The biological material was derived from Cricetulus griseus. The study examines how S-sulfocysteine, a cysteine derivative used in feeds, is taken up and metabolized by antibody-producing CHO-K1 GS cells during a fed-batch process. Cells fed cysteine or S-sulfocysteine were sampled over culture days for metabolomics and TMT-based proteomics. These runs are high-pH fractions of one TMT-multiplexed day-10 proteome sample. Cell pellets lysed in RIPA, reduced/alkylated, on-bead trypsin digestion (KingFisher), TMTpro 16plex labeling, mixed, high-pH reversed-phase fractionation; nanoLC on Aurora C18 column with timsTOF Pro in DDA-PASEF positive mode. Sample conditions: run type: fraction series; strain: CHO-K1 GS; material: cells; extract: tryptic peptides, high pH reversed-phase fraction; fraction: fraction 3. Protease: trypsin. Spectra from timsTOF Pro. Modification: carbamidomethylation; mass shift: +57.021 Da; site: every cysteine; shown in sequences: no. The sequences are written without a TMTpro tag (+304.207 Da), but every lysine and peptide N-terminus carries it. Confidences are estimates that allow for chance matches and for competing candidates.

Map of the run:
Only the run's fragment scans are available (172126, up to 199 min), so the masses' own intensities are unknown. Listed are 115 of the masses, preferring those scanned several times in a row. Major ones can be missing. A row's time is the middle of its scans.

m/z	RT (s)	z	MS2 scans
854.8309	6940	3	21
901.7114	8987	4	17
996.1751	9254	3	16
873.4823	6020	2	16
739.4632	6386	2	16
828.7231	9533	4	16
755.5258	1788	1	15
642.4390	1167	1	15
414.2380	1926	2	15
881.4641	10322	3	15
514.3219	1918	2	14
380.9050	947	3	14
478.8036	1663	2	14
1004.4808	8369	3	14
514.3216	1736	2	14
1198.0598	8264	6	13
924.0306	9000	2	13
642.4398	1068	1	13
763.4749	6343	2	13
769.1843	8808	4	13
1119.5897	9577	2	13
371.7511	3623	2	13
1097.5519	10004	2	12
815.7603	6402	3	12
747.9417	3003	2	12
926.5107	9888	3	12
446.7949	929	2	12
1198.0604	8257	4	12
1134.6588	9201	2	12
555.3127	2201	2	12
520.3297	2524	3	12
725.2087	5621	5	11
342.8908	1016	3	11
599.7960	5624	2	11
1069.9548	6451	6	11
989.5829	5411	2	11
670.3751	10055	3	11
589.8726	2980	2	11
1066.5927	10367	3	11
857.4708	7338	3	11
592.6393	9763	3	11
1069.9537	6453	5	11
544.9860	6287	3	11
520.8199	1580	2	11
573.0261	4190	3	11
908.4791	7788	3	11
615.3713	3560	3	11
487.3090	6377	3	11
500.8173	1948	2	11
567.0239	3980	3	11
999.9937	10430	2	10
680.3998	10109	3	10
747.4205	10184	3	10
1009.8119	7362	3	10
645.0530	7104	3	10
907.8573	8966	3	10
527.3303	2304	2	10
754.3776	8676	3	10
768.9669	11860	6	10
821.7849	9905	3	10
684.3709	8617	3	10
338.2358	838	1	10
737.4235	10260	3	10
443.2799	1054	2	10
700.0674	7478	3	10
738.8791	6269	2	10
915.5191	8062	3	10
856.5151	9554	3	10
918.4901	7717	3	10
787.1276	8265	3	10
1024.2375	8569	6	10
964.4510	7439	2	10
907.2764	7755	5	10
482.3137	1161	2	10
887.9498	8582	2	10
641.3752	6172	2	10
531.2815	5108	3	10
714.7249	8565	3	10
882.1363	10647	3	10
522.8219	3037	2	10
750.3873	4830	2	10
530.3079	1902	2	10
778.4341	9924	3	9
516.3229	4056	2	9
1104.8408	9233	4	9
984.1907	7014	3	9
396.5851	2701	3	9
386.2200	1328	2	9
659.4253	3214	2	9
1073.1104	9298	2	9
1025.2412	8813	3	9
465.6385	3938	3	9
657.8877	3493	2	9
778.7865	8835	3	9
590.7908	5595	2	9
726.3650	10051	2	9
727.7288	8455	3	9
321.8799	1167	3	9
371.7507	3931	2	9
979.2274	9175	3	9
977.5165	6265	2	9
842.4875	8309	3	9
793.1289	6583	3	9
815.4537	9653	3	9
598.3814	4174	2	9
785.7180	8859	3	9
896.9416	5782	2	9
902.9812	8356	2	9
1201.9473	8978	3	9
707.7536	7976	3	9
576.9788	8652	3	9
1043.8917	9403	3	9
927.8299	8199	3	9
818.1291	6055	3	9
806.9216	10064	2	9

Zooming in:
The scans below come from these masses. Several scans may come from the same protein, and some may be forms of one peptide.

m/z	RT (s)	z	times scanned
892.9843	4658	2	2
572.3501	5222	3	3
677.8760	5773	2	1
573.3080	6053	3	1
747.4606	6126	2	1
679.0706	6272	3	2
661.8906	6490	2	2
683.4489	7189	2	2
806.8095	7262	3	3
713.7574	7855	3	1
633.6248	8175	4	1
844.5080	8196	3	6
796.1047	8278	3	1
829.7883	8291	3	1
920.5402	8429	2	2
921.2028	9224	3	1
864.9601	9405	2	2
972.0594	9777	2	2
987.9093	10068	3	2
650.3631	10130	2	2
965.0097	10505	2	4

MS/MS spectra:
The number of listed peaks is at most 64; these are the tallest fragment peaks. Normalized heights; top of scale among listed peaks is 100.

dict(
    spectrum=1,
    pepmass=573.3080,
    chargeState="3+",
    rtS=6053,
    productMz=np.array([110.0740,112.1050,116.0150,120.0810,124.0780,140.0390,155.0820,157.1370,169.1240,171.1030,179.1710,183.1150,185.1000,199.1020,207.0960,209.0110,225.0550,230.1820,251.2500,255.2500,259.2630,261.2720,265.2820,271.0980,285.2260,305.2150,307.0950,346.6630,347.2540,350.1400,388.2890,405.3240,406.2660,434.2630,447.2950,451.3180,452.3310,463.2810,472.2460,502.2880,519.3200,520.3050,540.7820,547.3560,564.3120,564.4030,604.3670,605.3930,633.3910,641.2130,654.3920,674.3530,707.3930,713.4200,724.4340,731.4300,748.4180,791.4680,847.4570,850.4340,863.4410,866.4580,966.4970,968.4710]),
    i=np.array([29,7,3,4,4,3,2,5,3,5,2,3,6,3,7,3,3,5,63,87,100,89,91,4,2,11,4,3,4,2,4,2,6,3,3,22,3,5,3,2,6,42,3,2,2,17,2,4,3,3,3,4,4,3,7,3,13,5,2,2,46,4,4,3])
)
Assignments: 451.3180 -> y1, 564.4030 -> y2, 724.4340 -> y3, 406.2660 -> b1, 463.2810 -> b2, 520.3050 -> b3, 633.3910 -> b4, 748.4180 -> b5, 863.4410 -> b6, 502.2880 -> b3-H2O, 605.3930 -> a4, 305.2150 -> tag ion
Suggested sequence: TGGIDDMCLK (99%)
Source protein: T-complex protein 1 subunit alpha (TCP1, P18279)

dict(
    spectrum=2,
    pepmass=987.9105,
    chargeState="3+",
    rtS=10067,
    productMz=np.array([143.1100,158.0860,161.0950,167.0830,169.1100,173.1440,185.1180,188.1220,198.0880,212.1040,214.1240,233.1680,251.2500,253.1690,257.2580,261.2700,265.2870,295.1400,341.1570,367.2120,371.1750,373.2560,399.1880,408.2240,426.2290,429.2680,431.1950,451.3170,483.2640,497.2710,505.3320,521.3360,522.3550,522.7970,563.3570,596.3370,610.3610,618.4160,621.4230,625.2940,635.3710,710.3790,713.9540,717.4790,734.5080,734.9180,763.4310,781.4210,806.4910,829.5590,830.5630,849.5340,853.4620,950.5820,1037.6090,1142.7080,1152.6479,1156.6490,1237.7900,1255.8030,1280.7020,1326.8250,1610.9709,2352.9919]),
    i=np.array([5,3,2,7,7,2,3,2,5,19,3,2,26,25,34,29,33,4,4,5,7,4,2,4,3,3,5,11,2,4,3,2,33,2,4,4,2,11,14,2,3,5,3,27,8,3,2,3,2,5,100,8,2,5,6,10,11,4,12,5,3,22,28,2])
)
Assignments: 451.3170 -> y1, 522.3550 -> y2, 621.4230 -> y3, 734.5080 -> y4, 849.5340 -> y5, 950.5820 -> y6, 1037.6090 -> y7, 1152.6479 -> y8, 1280.7020 -> y9, 505.3320 -> b2, 618.4160 -> b3, 717.4790 -> b4, 830.5630 -> b5, 1142.7080 -> b8, 1255.8030 -> b9, 1326.8250 -> b10, 1610.9709 -> b13, 253.1690 -> y2-NH3 2+, 1237.7900 -> b9-H2O, 212.1040 -> int. PN, 497.2710 -> int. PNTLA, 596.3370 -> int. PNTLAV
Suggested sequence: SLLVIPNTLAVNAAQDSTDLVAK (99%)
Source protein: T-complex protein 1 subunit alpha (TCP1, P18279)

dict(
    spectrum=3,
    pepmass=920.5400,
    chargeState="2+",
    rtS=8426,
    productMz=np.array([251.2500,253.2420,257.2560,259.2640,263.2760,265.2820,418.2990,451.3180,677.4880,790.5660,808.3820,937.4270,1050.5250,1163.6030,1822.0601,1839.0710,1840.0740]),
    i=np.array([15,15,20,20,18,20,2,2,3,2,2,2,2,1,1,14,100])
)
Assignments: 451.3180 -> y1, 677.4880 -> y3, 790.5660 -> y4, 418.2990 -> b1, 808.3820 -> b4, 937.4270 -> b5, 1050.5250 -> b6, 1163.6030 -> b7, 1840.0740 -> p
Suggested sequence: ICDDELILIK (90%)
Source protein: T-complex protein 1 subunit alpha (TCP1, P18279)

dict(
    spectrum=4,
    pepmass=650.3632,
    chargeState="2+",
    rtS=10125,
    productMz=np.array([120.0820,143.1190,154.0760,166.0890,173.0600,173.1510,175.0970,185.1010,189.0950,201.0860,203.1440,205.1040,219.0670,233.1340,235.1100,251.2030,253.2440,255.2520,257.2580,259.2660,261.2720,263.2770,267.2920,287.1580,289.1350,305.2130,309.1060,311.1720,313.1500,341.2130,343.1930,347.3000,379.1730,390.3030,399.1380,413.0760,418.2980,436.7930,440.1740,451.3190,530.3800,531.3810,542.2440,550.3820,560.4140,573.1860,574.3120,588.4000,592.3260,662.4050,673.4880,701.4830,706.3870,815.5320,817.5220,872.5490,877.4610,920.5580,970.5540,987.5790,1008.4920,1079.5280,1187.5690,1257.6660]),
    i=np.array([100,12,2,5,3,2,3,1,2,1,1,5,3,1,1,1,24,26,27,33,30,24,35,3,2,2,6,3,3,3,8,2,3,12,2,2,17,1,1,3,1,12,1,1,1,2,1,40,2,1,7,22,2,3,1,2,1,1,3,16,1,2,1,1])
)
Assignments: 166.0890 -> y1, 313.1500 -> y2, 418.2980 -> b1, 531.3810 -> b2, 588.4000 -> b3, 701.4830 -> b4, 815.5320 -> b5, 872.5490 -> b6, 987.5790 -> b7, 970.5540 -> b7-NH3, 390.3030 -> a1, 560.4140 -> a3, 673.4880 -> a4, 120.0820 -> immonium F, 305.2130 -> tag ion
Suggested sequence: IIGINGDFF (99%)
Source protein: T-complex protein 1 subunit alpha (TCP1, P18279)

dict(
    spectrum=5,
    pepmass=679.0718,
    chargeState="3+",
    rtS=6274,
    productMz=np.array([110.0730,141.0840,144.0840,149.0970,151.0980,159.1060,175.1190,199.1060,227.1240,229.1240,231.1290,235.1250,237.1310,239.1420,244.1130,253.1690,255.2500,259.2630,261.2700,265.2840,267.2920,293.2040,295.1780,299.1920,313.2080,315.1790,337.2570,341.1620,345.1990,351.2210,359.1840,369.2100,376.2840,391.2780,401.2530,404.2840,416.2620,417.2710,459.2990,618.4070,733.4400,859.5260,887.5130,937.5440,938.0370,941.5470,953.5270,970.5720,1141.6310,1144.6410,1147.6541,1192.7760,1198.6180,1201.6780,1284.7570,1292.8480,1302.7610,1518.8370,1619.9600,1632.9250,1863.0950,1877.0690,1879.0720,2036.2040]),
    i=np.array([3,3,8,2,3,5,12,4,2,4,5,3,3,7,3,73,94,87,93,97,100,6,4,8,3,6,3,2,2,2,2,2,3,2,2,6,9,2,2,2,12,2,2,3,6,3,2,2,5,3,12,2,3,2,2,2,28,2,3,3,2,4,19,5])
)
Assignments: 175.1190 -> y1, 416.2620 -> y3, 1302.7610 -> y8, 1518.8370 -> y10, 404.2840 -> b1, 618.4070 -> b3, 733.4400 -> b4, 1619.9600 -> b9, 1284.7570 -> y8-H2O, 376.2840 -> a1
Suggested sequence: VITDPEKLDQIR (65%)
Source protein: T-complex protein 1 subunit alpha (TCP1, P18279), if the peptide is right

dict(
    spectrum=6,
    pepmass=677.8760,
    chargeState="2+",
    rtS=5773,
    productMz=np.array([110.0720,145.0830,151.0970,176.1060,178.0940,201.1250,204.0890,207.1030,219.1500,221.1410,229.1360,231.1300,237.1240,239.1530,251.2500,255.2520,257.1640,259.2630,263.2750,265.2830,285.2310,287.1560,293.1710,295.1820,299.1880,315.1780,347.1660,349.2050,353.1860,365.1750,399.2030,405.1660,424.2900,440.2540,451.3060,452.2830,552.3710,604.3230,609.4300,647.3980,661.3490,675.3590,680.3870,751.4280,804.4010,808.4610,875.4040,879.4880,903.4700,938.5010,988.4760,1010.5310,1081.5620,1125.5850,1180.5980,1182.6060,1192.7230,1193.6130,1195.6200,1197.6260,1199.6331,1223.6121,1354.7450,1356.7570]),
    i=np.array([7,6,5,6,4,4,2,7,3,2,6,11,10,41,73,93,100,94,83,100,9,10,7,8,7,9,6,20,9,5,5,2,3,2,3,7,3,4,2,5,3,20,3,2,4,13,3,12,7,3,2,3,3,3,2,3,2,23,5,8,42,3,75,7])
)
Assignments: 604.3230 -> y6, 675.3590 -> y7, 804.4010 -> y8, 903.4700 -> y9, 452.2830 -> b1, 680.3870 -> b3, 751.4280 -> b4, 808.4610 -> b5, 879.4880 -> b6, 1010.5310 -> b7, 1081.5620 -> b8, 257.1640 -> y2-NH3, 424.2900 -> a1, 1354.7450 -> p
Suggested sequence: FVEAGAMAVR (99%)
Source protein: T-complex protein 1 subunit alpha (TCP1, P18279)

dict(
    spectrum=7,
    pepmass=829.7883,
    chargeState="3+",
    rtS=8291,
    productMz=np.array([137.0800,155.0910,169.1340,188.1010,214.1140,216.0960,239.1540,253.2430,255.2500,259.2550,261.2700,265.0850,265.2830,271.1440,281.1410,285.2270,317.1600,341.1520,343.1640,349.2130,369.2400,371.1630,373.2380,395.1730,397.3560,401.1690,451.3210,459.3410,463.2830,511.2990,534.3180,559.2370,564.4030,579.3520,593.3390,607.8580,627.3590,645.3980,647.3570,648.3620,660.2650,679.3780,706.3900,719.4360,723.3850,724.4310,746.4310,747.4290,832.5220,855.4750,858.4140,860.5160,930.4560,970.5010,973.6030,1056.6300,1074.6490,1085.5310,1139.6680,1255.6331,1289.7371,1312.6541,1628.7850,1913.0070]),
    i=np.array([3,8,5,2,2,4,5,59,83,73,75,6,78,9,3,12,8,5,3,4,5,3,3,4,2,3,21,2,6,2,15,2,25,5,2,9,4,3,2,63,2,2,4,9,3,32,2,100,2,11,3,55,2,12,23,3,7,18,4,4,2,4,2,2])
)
Relative to scan 1, this peptide measures about 769.44 Da heavier. The peaks in common include that scan's b2, y1, y2 and y3. Shifted by that mass: that scan's b3 to 1289.7371 (b11 here).
Assignments: 451.3210 -> y1, 564.4030 -> y2, 724.4310 -> y3, 855.4750 -> y4, 970.5010 -> y5, 1085.5310 -> y6, 1255.6331 -> y8, 1312.6541 -> y9, 463.2830 -> b2, 534.3180 -> b3, 648.3620 -> b4, 747.4290 -> b5, 860.5160 -> b6, 973.6030 -> b7, 1074.6490 -> b8, 1289.7371 -> b11, 1056.6300 -> b8-H2O, 719.4360 -> a5, 832.5220 -> a6, 216.0960 -> int. TGG, 401.1690 -> int. GIDD
Suggested sequence: TGANVILTTGGIDDMCLK (99%)
Source protein: T-complex protein 1 subunit alpha (TCP1, P18279)

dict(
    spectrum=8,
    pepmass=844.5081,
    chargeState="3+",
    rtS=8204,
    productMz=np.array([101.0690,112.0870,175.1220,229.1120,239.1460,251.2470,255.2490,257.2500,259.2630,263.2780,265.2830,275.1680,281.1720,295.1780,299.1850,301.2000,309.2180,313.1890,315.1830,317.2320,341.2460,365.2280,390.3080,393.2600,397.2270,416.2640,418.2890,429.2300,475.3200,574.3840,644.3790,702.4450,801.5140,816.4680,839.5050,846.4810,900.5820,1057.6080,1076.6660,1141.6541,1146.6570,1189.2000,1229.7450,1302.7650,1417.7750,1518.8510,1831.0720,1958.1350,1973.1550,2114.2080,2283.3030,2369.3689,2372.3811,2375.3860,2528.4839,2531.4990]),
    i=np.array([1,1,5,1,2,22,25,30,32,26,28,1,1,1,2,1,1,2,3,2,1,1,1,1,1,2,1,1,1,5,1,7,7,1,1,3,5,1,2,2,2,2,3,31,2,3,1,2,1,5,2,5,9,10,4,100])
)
Assignments: 175.1220 -> y1, 416.2640 -> y3, 644.3790 -> y5, 1076.6660 -> y6, 1302.7650 -> y8, 1417.7750 -> y9, 1518.8510 -> y10, 816.4680 -> y11 2+, 1958.1350 -> y14, 2114.2080 -> y16, 1057.6080 -> y16 2+, 475.3200 -> b2, 574.3840 -> b3, 702.4450 -> b4, 801.5140 -> b5, 900.5820 -> b6, 1229.7450 -> b9, 390.3080 -> a1, 2531.4990 -> p, 112.0870 -> immonium R-NH3
Suggested sequence: LGVQVVITDPEKLDQIR (99%)
Source protein: T-complex protein 1 subunit alpha (TCP1, P18279)

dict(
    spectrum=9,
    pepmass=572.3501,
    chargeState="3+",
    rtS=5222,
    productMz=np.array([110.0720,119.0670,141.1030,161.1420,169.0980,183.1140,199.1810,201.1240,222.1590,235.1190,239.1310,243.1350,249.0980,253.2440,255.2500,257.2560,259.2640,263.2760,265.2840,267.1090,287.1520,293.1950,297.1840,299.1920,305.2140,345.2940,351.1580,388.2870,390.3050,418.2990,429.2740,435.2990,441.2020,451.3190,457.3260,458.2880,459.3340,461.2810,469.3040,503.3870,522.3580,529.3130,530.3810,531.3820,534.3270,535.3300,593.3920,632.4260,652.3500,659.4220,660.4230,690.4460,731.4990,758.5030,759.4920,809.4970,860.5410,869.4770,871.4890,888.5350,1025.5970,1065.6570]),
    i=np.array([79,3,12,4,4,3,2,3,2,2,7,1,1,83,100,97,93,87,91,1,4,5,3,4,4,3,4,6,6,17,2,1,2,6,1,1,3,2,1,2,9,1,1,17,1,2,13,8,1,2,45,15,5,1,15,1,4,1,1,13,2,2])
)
Assignments: 451.3190 -> y1, 522.3580 -> y2, 593.3920 -> y3, 690.4460 -> y4, 418.2990 -> b1, 531.3820 -> b2, 660.4230 -> b3, 759.4920 -> b4, 888.5350 -> b5, 1025.5970 -> b6, 390.3050 -> a1, 503.3870 -> a2, 632.4260 -> a3, 731.4990 -> a4, 860.5410 -> a5, 110.0720 -> immonium H, 305.2140 -> tag ion
Suggested sequence: LLEVEHPAAK (99%)
Source protein: T-complex protein 1 subunit alpha (TCP1, P18279)

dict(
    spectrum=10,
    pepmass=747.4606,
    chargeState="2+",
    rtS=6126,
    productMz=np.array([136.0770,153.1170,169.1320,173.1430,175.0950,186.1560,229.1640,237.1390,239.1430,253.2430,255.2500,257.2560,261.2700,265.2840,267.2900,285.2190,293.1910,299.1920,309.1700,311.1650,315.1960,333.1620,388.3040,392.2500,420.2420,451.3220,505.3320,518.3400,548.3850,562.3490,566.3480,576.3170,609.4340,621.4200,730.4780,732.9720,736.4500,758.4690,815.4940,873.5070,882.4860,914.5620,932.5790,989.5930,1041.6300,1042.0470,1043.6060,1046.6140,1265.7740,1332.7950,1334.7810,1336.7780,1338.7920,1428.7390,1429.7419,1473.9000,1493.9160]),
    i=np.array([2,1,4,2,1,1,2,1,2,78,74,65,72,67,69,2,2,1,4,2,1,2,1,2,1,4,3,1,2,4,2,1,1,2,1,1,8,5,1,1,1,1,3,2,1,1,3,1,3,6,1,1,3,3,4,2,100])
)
Assignments: 451.3220 -> y1, 566.3480 -> y2, 736.4500 -> y4, 932.5790 -> y6, 989.5930 -> y7, 392.2500 -> b1, 505.3320 -> b2, 562.3490 -> b3, 758.4690 -> b5, 815.4940 -> b6, 1043.6060 -> b8, 914.5620 -> y6-H2O, 730.4780 -> a5, 1493.9160 -> p
Suggested sequence: SLGPVGLDK (85%)
Source protein: T-complex protein 1 subunit alpha (TCP1, P18279)

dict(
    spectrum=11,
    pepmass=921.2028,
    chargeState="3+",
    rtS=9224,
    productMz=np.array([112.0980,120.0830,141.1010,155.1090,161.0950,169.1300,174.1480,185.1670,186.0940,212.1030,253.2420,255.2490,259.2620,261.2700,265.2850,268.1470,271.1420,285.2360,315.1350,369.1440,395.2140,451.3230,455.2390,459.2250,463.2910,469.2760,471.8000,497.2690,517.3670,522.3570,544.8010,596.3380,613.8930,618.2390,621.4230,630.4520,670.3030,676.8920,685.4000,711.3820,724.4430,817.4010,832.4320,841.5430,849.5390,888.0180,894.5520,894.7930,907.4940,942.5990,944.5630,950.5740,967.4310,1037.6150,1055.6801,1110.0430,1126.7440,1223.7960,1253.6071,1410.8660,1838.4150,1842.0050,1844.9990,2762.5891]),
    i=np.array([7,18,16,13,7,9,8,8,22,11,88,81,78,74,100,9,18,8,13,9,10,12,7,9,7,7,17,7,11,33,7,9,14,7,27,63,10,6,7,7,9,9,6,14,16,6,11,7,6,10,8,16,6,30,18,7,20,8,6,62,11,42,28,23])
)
Compared with scan 2, the neutral mass is about 200.12 Da lighter. Recurring here: that scan's y1, y2, y3, y5, y6 and y7. Shifted by that mass: that scan's b4 to 517.3670 (b2 here), b5 to 630.4520 (b3 here), b8 to 942.5990 (b6 here), b9 to 1055.6801 (b7 here), b13 to 1410.8660 (b11 here).
Assignments: 451.3230 -> y1, 522.3570 -> y2, 621.4230 -> y3, 849.5390 -> y5, 950.5740 -> y6, 1037.6150 -> y7, 517.3670 -> b2, 630.4520 -> b3, 841.5430 -> b5, 942.5990 -> b6, 1055.6801 -> b7, 1410.8660 -> b11, 271.1420 -> int. AAQ, 497.2690 -> int. PNTLA, 596.3380 -> int. PNTLAV
Suggested sequence: LVIPNTLAVNAAQDSTDLVAK (99%)
Source protein: T-complex protein 1 subunit alpha (TCP1, P18279)

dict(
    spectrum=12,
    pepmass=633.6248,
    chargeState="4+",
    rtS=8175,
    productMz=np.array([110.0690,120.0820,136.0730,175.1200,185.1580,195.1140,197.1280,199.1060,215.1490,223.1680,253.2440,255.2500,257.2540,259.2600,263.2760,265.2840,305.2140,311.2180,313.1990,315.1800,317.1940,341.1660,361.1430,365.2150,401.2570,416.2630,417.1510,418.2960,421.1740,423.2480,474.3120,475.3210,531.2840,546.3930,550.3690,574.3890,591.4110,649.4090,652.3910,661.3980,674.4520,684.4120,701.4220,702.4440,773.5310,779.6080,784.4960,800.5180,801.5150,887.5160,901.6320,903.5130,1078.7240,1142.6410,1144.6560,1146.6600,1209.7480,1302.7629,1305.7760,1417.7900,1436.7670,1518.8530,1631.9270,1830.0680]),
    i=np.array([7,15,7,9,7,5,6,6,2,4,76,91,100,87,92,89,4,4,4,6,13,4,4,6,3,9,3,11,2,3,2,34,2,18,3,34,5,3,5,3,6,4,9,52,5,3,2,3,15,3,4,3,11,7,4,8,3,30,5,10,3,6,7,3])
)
The same neutral mass as scan 8, at another charge and at about the same time. The peaks in common include scan 8's b3, b4, b5, y1, y3, y8, y9 and y10.
Assignments: 175.1200 -> y1, 416.2630 -> y3, 531.2840 -> y4, 1302.7629 -> y8, 1417.7900 -> y9, 1518.8530 -> y10, 1631.9270 -> y11, 1830.0680 -> y13, 418.2960 -> b1, 475.3210 -> b2, 574.3890 -> b3, 702.4440 -> b4, 801.5150 -> b5, 784.4960 -> b5-NH3, 546.3930 -> a3, 674.4520 -> a4, 887.5160 -> int. PEKLD, 305.2140 -> tag ion
Suggested sequence: LGVQVVITDPEKLDQIR (90%)
Source protein: T-complex protein 1 subunit alpha (TCP1, P18279)

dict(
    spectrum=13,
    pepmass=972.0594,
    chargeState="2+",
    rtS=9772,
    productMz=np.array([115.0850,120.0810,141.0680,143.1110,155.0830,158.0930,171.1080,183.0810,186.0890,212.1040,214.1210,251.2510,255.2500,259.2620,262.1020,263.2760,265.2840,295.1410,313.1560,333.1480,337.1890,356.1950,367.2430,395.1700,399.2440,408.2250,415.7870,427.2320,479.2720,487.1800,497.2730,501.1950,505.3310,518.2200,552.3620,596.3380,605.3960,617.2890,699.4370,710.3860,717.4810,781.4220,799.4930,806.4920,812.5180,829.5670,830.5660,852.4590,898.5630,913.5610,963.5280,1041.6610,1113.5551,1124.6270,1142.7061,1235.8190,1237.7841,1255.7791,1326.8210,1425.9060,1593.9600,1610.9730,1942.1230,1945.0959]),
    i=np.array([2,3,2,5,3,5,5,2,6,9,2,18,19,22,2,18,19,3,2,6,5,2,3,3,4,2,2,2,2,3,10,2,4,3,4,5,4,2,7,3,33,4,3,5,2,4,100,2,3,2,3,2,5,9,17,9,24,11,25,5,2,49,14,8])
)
Against scan 2, this peptide measures about 1018.61 Da lighter. The peaks in common include that scan's b2, b4, b5, b8, b9, b10 and b13. Shifted by that mass: that scan's y9 to 262.1020 (y2 here).
Assignments: 262.1020 -> y2, 518.2200 -> y5, 617.2890 -> y6, 1113.5551 -> y11, 505.3310 -> b2, 717.4810 -> b4, 830.5660 -> b5, 1041.6610 -> b7, 1142.7061 -> b8, 1255.7791 -> b9, 1326.8210 -> b10, 1425.9060 -> b11, 1610.9730 -> b13, 501.1950 -> y5-NH3, 1237.7841 -> b9-H2O, 1593.9600 -> b13-NH3, 158.0930 -> int. NA-CO, 186.0890 -> int. NA, 212.1040 -> int. PN, 356.1950 -> int. AVNA, 497.2730 -> int. PNTLA, 596.3380 -> int. PNTLAV
Suggested sequence: SLLVIPNTLAVNAAQD (99%)
Source protein: T-complex protein 1 subunit alpha (TCP1, P18279)

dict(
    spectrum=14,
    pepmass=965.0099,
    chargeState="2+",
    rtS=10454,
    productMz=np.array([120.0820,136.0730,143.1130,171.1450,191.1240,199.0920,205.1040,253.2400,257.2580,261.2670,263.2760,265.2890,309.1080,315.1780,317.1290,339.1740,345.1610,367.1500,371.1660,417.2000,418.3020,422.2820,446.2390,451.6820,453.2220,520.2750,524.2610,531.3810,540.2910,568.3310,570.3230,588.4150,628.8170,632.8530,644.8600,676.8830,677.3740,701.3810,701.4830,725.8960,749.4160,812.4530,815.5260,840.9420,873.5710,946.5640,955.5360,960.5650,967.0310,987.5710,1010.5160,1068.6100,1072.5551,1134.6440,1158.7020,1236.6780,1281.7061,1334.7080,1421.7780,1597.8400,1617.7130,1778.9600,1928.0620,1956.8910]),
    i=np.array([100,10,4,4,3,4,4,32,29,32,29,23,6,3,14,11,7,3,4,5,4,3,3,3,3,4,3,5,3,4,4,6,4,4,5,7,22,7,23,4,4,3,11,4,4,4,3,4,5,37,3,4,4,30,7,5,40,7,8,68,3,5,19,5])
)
Compared with scan 4, this peptide measures about 629.29 Da heavier. Recurring here: that scan's b1, b2, b4, b5 and b7.
Assignments: 418.3020 -> b1, 531.3810 -> b2, 588.4150 -> b3, 701.4830 -> b4, 815.5260 -> b5, 987.5710 -> b7, 1134.6440 -> b8, 1281.7061 -> b9, 1597.8400 -> b12, 1778.9600 -> b14-NH3, 317.1290 -> int. ANM, 345.1610 -> int. NMV, 120.0820 -> immonium F
Suggested sequence: IIGINGDFFANMVVD (99%)
Source protein: T-complex protein 1 subunit alpha (TCP1, P18279)

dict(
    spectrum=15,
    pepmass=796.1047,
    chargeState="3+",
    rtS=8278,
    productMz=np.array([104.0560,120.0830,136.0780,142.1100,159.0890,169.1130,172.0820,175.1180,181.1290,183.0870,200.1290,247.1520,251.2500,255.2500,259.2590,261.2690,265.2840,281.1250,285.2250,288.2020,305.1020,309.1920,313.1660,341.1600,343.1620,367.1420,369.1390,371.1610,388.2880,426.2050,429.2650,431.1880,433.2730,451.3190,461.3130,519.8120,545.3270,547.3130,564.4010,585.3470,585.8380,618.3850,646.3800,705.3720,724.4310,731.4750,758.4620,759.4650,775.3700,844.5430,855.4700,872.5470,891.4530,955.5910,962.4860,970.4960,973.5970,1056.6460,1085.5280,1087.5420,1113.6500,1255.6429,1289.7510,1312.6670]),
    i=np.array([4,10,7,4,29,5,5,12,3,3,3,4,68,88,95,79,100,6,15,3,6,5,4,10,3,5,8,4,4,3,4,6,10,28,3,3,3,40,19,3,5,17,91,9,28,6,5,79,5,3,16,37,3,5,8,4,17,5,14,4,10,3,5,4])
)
Against scan 7, this peptide measures about 101.05 Da lighter. Recurring here: that scan's y1, y2, y3, y4, y5 and y6. Moved by the same mass: scan 7's b3 to 433.2730 (b2 here), b4 to 547.3130 (b3 here), b5 to 646.3800 (b4 here), b6 to 759.4650 (b5 here), b7 to 872.5470 (b6 here).
Assignments: 451.3190 -> y1, 564.4010 -> y2, 724.4310 -> y3, 855.4700 -> y4, 970.4960 -> y5, 1085.5280 -> y6, 433.2730 -> b2, 547.3130 -> b3, 646.3800 -> b4, 759.4650 -> b5, 872.5470 -> b6, 973.5970 -> b7, 955.5910 -> b7-H2O, 1113.6500 -> b9-H2O, 618.3850 -> a4, 731.4750 -> a5, 343.1620 -> int. GGID
Suggested sequence: GANVILTTGGIDDMCLK (99%)
Source protein: T-complex protein 1 subunit alpha (TCP1, P18279)

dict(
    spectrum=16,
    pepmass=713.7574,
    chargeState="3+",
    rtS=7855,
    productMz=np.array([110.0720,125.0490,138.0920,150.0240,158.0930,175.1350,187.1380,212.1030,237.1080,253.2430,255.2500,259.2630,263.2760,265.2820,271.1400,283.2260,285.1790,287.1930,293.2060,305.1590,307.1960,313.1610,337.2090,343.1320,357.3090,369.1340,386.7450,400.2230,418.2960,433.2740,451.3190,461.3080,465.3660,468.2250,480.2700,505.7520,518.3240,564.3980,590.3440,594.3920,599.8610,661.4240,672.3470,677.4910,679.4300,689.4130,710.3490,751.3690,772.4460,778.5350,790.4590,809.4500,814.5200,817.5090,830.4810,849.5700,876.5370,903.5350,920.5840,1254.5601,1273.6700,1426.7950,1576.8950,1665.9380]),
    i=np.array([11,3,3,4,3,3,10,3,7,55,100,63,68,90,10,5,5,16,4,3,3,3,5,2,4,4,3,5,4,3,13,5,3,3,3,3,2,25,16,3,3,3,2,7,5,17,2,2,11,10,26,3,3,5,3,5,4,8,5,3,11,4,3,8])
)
Assignments: 451.3190 -> y1, 564.3980 -> y2, 677.4910 -> y3, 778.5350 -> y4, 849.5700 -> y5, 418.2960 -> b1, 590.3440 -> b3, 689.4130 -> b4, 790.4590 -> b5, 903.5350 -> b6, 772.4460 -> b5-H2O, 1273.6700 -> b10-NH3
Suggested sequence: IGDVTITNDGATILK (99%)
Source protein: T-complex protein 1 subunit alpha (TCP1, P18279)

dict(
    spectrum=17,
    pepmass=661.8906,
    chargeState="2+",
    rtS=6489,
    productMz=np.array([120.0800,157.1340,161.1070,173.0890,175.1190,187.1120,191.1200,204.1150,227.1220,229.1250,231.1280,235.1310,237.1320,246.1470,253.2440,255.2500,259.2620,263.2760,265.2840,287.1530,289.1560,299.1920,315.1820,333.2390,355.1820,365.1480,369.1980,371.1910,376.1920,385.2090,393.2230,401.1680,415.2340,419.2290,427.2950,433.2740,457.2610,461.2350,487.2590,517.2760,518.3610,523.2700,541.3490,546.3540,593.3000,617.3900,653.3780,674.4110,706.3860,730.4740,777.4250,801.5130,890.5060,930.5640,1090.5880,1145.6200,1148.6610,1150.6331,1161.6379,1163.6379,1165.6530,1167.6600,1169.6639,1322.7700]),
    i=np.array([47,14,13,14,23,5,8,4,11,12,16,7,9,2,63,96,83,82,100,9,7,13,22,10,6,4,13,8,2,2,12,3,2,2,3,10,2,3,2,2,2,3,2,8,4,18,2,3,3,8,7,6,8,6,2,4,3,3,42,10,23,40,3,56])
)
Assignments: 175.1190 -> y1, 393.2230 -> y3, 593.3000 -> y5, 706.3860 -> y6, 777.4250 -> y7, 890.5060 -> y8, 433.2740 -> b1, 546.3540 -> b2, 617.3900 -> b3, 730.4740 -> b4, 801.5130 -> b5, 930.5640 -> b6, 1148.6610 -> b8, 229.1250 -> y2-NH3, 376.1920 -> y3-NH3, 518.3610 -> a2, 653.3780 -> p-NH3 2+, 1322.7700 -> p, 120.0800 -> immonium F
Suggested sequence: QLAIAEFAR (99%)
Source protein: T-complex protein 1 subunit alpha (TCP1, P18279)

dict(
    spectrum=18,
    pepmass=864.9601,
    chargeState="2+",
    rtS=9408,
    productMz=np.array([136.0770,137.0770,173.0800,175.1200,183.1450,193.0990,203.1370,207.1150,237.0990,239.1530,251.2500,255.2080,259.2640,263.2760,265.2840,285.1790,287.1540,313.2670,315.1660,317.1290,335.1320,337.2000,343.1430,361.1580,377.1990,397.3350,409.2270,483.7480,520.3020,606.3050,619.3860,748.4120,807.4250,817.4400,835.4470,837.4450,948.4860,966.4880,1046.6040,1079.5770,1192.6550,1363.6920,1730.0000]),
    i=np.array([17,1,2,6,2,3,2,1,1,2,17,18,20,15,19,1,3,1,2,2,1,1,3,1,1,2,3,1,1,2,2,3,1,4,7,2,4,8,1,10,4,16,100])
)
Assignments: 203.1370 -> y2, 520.3020 -> b2, 748.4120 -> b4, 835.4470 -> b5, 966.4880 -> b6, 1079.5770 -> b7, 1192.6550 -> b8, 817.4400 -> b5-H2O, 948.4860 -> b6-H2O, 136.0770 -> immonium Y
Suggested sequence: SQVESMLINGYAL (99%)
Source protein: T-complex protein 1 subunit alpha (TCP1, P18279)

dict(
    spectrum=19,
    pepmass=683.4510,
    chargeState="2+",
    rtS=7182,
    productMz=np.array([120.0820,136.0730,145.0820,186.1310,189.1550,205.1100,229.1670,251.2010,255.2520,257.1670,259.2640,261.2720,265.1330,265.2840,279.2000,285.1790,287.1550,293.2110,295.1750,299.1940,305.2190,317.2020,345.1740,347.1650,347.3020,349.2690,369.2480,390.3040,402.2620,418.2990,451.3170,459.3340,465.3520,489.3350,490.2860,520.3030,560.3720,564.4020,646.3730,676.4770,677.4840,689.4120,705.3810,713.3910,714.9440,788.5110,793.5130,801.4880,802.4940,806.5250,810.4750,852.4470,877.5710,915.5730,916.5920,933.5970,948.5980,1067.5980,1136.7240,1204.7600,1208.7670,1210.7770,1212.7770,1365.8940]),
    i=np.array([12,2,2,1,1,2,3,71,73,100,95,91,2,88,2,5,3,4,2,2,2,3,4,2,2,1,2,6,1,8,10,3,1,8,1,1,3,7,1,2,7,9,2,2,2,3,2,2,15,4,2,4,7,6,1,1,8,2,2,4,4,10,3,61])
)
Assignments: 451.3170 -> y1, 564.4020 -> y2, 677.4840 -> y3, 806.5250 -> y4, 877.5710 -> y5, 948.5980 -> y6, 418.2990 -> b1, 489.3350 -> b2, 560.3720 -> b3, 689.4120 -> b4, 802.4940 -> b5, 915.5730 -> b6, 788.5110 -> y4-H2O, 390.3040 -> a1, 1365.8940 -> p
Suggested sequence: IAAELLK (90%)
Source protein: T-complex protein 1 subunit alpha (TCP1, P18279)

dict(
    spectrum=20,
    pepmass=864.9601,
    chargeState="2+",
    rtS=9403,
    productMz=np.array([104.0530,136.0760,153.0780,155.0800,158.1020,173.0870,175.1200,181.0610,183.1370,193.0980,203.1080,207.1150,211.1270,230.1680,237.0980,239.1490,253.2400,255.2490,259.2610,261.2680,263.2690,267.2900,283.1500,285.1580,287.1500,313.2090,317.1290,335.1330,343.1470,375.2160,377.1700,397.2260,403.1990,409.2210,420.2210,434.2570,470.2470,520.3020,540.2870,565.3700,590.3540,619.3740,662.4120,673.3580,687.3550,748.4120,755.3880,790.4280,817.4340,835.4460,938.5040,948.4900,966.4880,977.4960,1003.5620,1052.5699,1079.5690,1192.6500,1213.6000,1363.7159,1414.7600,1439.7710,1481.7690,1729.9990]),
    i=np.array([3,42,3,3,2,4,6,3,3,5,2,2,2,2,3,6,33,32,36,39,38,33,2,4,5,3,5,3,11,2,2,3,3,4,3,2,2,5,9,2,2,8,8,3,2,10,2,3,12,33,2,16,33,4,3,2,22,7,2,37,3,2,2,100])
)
The same precursor as scan 18 and at about the same time. The peaks in common include that scan's b2, b4, b5, b6, b7 and b8.
Assignments: 520.3020 -> b2, 619.3740 -> b3, 748.4120 -> b4, 835.4460 -> b5, 966.4880 -> b6, 1079.5690 -> b7, 1192.6500 -> b8, 1363.7159 -> b10, 817.4340 -> b5-H2O, 335.1330 -> int. NGY, 104.0530 -> immonium M, 136.0760 -> immonium Y
Suggested sequence: SQVESMLINGYAL (99%)
Source protein: T-complex protein 1 subunit alpha (TCP1, P18279)

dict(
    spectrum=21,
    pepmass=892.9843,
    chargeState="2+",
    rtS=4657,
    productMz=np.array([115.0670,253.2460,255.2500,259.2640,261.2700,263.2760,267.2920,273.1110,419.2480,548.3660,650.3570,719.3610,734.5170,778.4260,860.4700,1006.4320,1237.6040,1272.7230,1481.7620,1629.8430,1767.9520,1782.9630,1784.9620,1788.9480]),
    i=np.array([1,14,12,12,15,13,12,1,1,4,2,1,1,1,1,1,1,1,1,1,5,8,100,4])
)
Assignments: 548.3660 -> y2, 1237.6040 -> b9, 650.3570 -> a3, 1784.9620 -> p
Suggested sequence: NCVVGSQGMPK (40%)
Source protein: T-complex protein 1 subunit alpha (TCP1, P18279), if the peptide is right

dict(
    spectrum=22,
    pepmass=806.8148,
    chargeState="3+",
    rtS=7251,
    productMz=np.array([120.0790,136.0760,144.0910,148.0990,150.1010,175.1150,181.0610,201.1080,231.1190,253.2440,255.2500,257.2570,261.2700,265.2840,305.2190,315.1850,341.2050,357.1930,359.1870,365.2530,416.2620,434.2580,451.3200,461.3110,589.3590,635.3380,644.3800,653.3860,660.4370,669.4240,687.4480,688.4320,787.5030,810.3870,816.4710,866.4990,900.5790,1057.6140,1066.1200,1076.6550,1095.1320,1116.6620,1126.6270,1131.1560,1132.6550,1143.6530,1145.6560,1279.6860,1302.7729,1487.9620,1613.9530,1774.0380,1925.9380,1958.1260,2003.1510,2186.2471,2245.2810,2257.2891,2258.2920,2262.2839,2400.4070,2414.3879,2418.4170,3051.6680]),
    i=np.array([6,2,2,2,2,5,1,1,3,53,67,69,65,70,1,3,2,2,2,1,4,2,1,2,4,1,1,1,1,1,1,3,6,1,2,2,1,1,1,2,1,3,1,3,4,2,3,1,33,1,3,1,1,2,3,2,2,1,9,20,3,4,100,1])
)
Against scan 8, this peptide measures about 113.08 Da lighter. The peaks in common include that scan's y3, y5, y8, y11 2+ and y14. Shifted by that mass: scan 8's b3 to 461.3110 (b2 here), b4 to 589.3590 (b3 here), b5 to 688.4320 (b4 here), b6 to 787.5030 (b5 here), b9 to 1116.6620 (b8 here).
Assignments: 416.2620 -> y3, 644.3800 -> y5, 1302.7729 -> y8, 816.4710 -> y11 2+, 1958.1260 -> y14, 461.3110 -> b2, 589.3590 -> b3, 688.4320 -> b4, 787.5030 -> b5, 900.5790 -> b6, 1116.6620 -> b8, 2003.1510 -> b13, 1066.1200 -> b14 2+, 1057.6140 -> b14-NH3 2+, 660.4370 -> a4, 2418.4170 -> p
Suggested sequence: GVQVVITDPEKLDQIR (90%)
Source protein: T-complex protein 1 subunit alpha (TCP1, P18279)

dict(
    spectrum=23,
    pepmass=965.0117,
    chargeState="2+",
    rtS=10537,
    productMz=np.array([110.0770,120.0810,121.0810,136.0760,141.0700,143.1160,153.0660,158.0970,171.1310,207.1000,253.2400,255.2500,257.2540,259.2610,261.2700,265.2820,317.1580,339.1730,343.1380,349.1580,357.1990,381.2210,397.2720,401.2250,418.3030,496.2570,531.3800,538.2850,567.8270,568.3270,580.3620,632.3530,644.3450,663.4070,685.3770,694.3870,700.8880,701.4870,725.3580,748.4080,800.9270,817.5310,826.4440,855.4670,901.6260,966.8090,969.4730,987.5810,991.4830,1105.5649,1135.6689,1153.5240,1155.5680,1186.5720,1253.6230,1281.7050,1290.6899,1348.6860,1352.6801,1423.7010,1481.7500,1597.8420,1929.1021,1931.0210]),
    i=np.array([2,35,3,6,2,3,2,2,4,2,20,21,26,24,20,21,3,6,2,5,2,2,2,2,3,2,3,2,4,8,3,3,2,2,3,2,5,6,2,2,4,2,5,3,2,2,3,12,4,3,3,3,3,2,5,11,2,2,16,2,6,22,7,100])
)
The same precursor as scan 14. The peaks in common include scan 14's b1, b2, b4, b7, b9 and b12.
Assignments: 418.3030 -> b1, 531.3800 -> b2, 701.4870 -> b4, 987.5810 -> b7, 1281.7050 -> b9, 1597.8420 -> b12, 120.0810 -> immonium F
Suggested sequence: IIGINGDFFANMVVD (65%)
Source protein: T-complex protein 1 subunit alpha (TCP1, P18279), if the peptide is right

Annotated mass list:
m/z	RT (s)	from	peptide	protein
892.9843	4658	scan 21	NCVVGSQGMPK (only a guess)	TCP1, if the peptide is right
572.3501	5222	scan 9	LLEVEHPAAK	TCP1
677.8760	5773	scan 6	FVEAGAMAVR	TCP1
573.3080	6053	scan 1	TGGIDDMCLK	TCP1
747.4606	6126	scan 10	SLGPVGLDK	TCP1
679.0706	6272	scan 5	VITDPEKLDQIR (uncertain)	TCP1, if the peptide is right
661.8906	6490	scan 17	QLAIAEFAR	TCP1
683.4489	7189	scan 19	IAAELLK	TCP1
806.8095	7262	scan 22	GVQVVITDPEKLDQIR	TCP1
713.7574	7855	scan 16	IGDVTITNDGATILK	TCP1
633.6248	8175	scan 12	LGVQVVITDPEKLDQIR	TCP1
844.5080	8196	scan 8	LGVQVVITDPEKLDQIR	TCP1
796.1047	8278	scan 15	GANVILTTGGIDDMCLK	TCP1
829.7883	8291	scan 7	TGANVILTTGGIDDMCLK	TCP1
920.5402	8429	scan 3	ICDDELILIK	TCP1
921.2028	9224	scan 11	LVIPNTLAVNAAQDSTDLVAK	TCP1
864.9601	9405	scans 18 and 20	SQVESMLINGYAL	TCP1
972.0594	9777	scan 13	SLLVIPNTLAVNAAQD	TCP1
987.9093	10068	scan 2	SLLVIPNTLAVNAAQDSTDLVAK	TCP1
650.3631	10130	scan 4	IIGINGDFF	TCP1
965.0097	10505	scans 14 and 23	IIGINGDFFANMVVD	TCP1

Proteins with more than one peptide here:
- Scans 1, 2, 3, 4, 6, 7, 8, 9, 10, 11, 12, 13, 14, 15, 16, 17, 18, 19, 20 and 22: 18 peptides of T-complex protein 1 subunit alpha (TCP1, P18279). These scans cover residues 35-43, 49-73, 96-102, 160-174, 204-216, 248-264, 281-298, 300-309, 356-365 and 435-466 of its 556 residues. Scans 5, 21 and 23 may belong here too.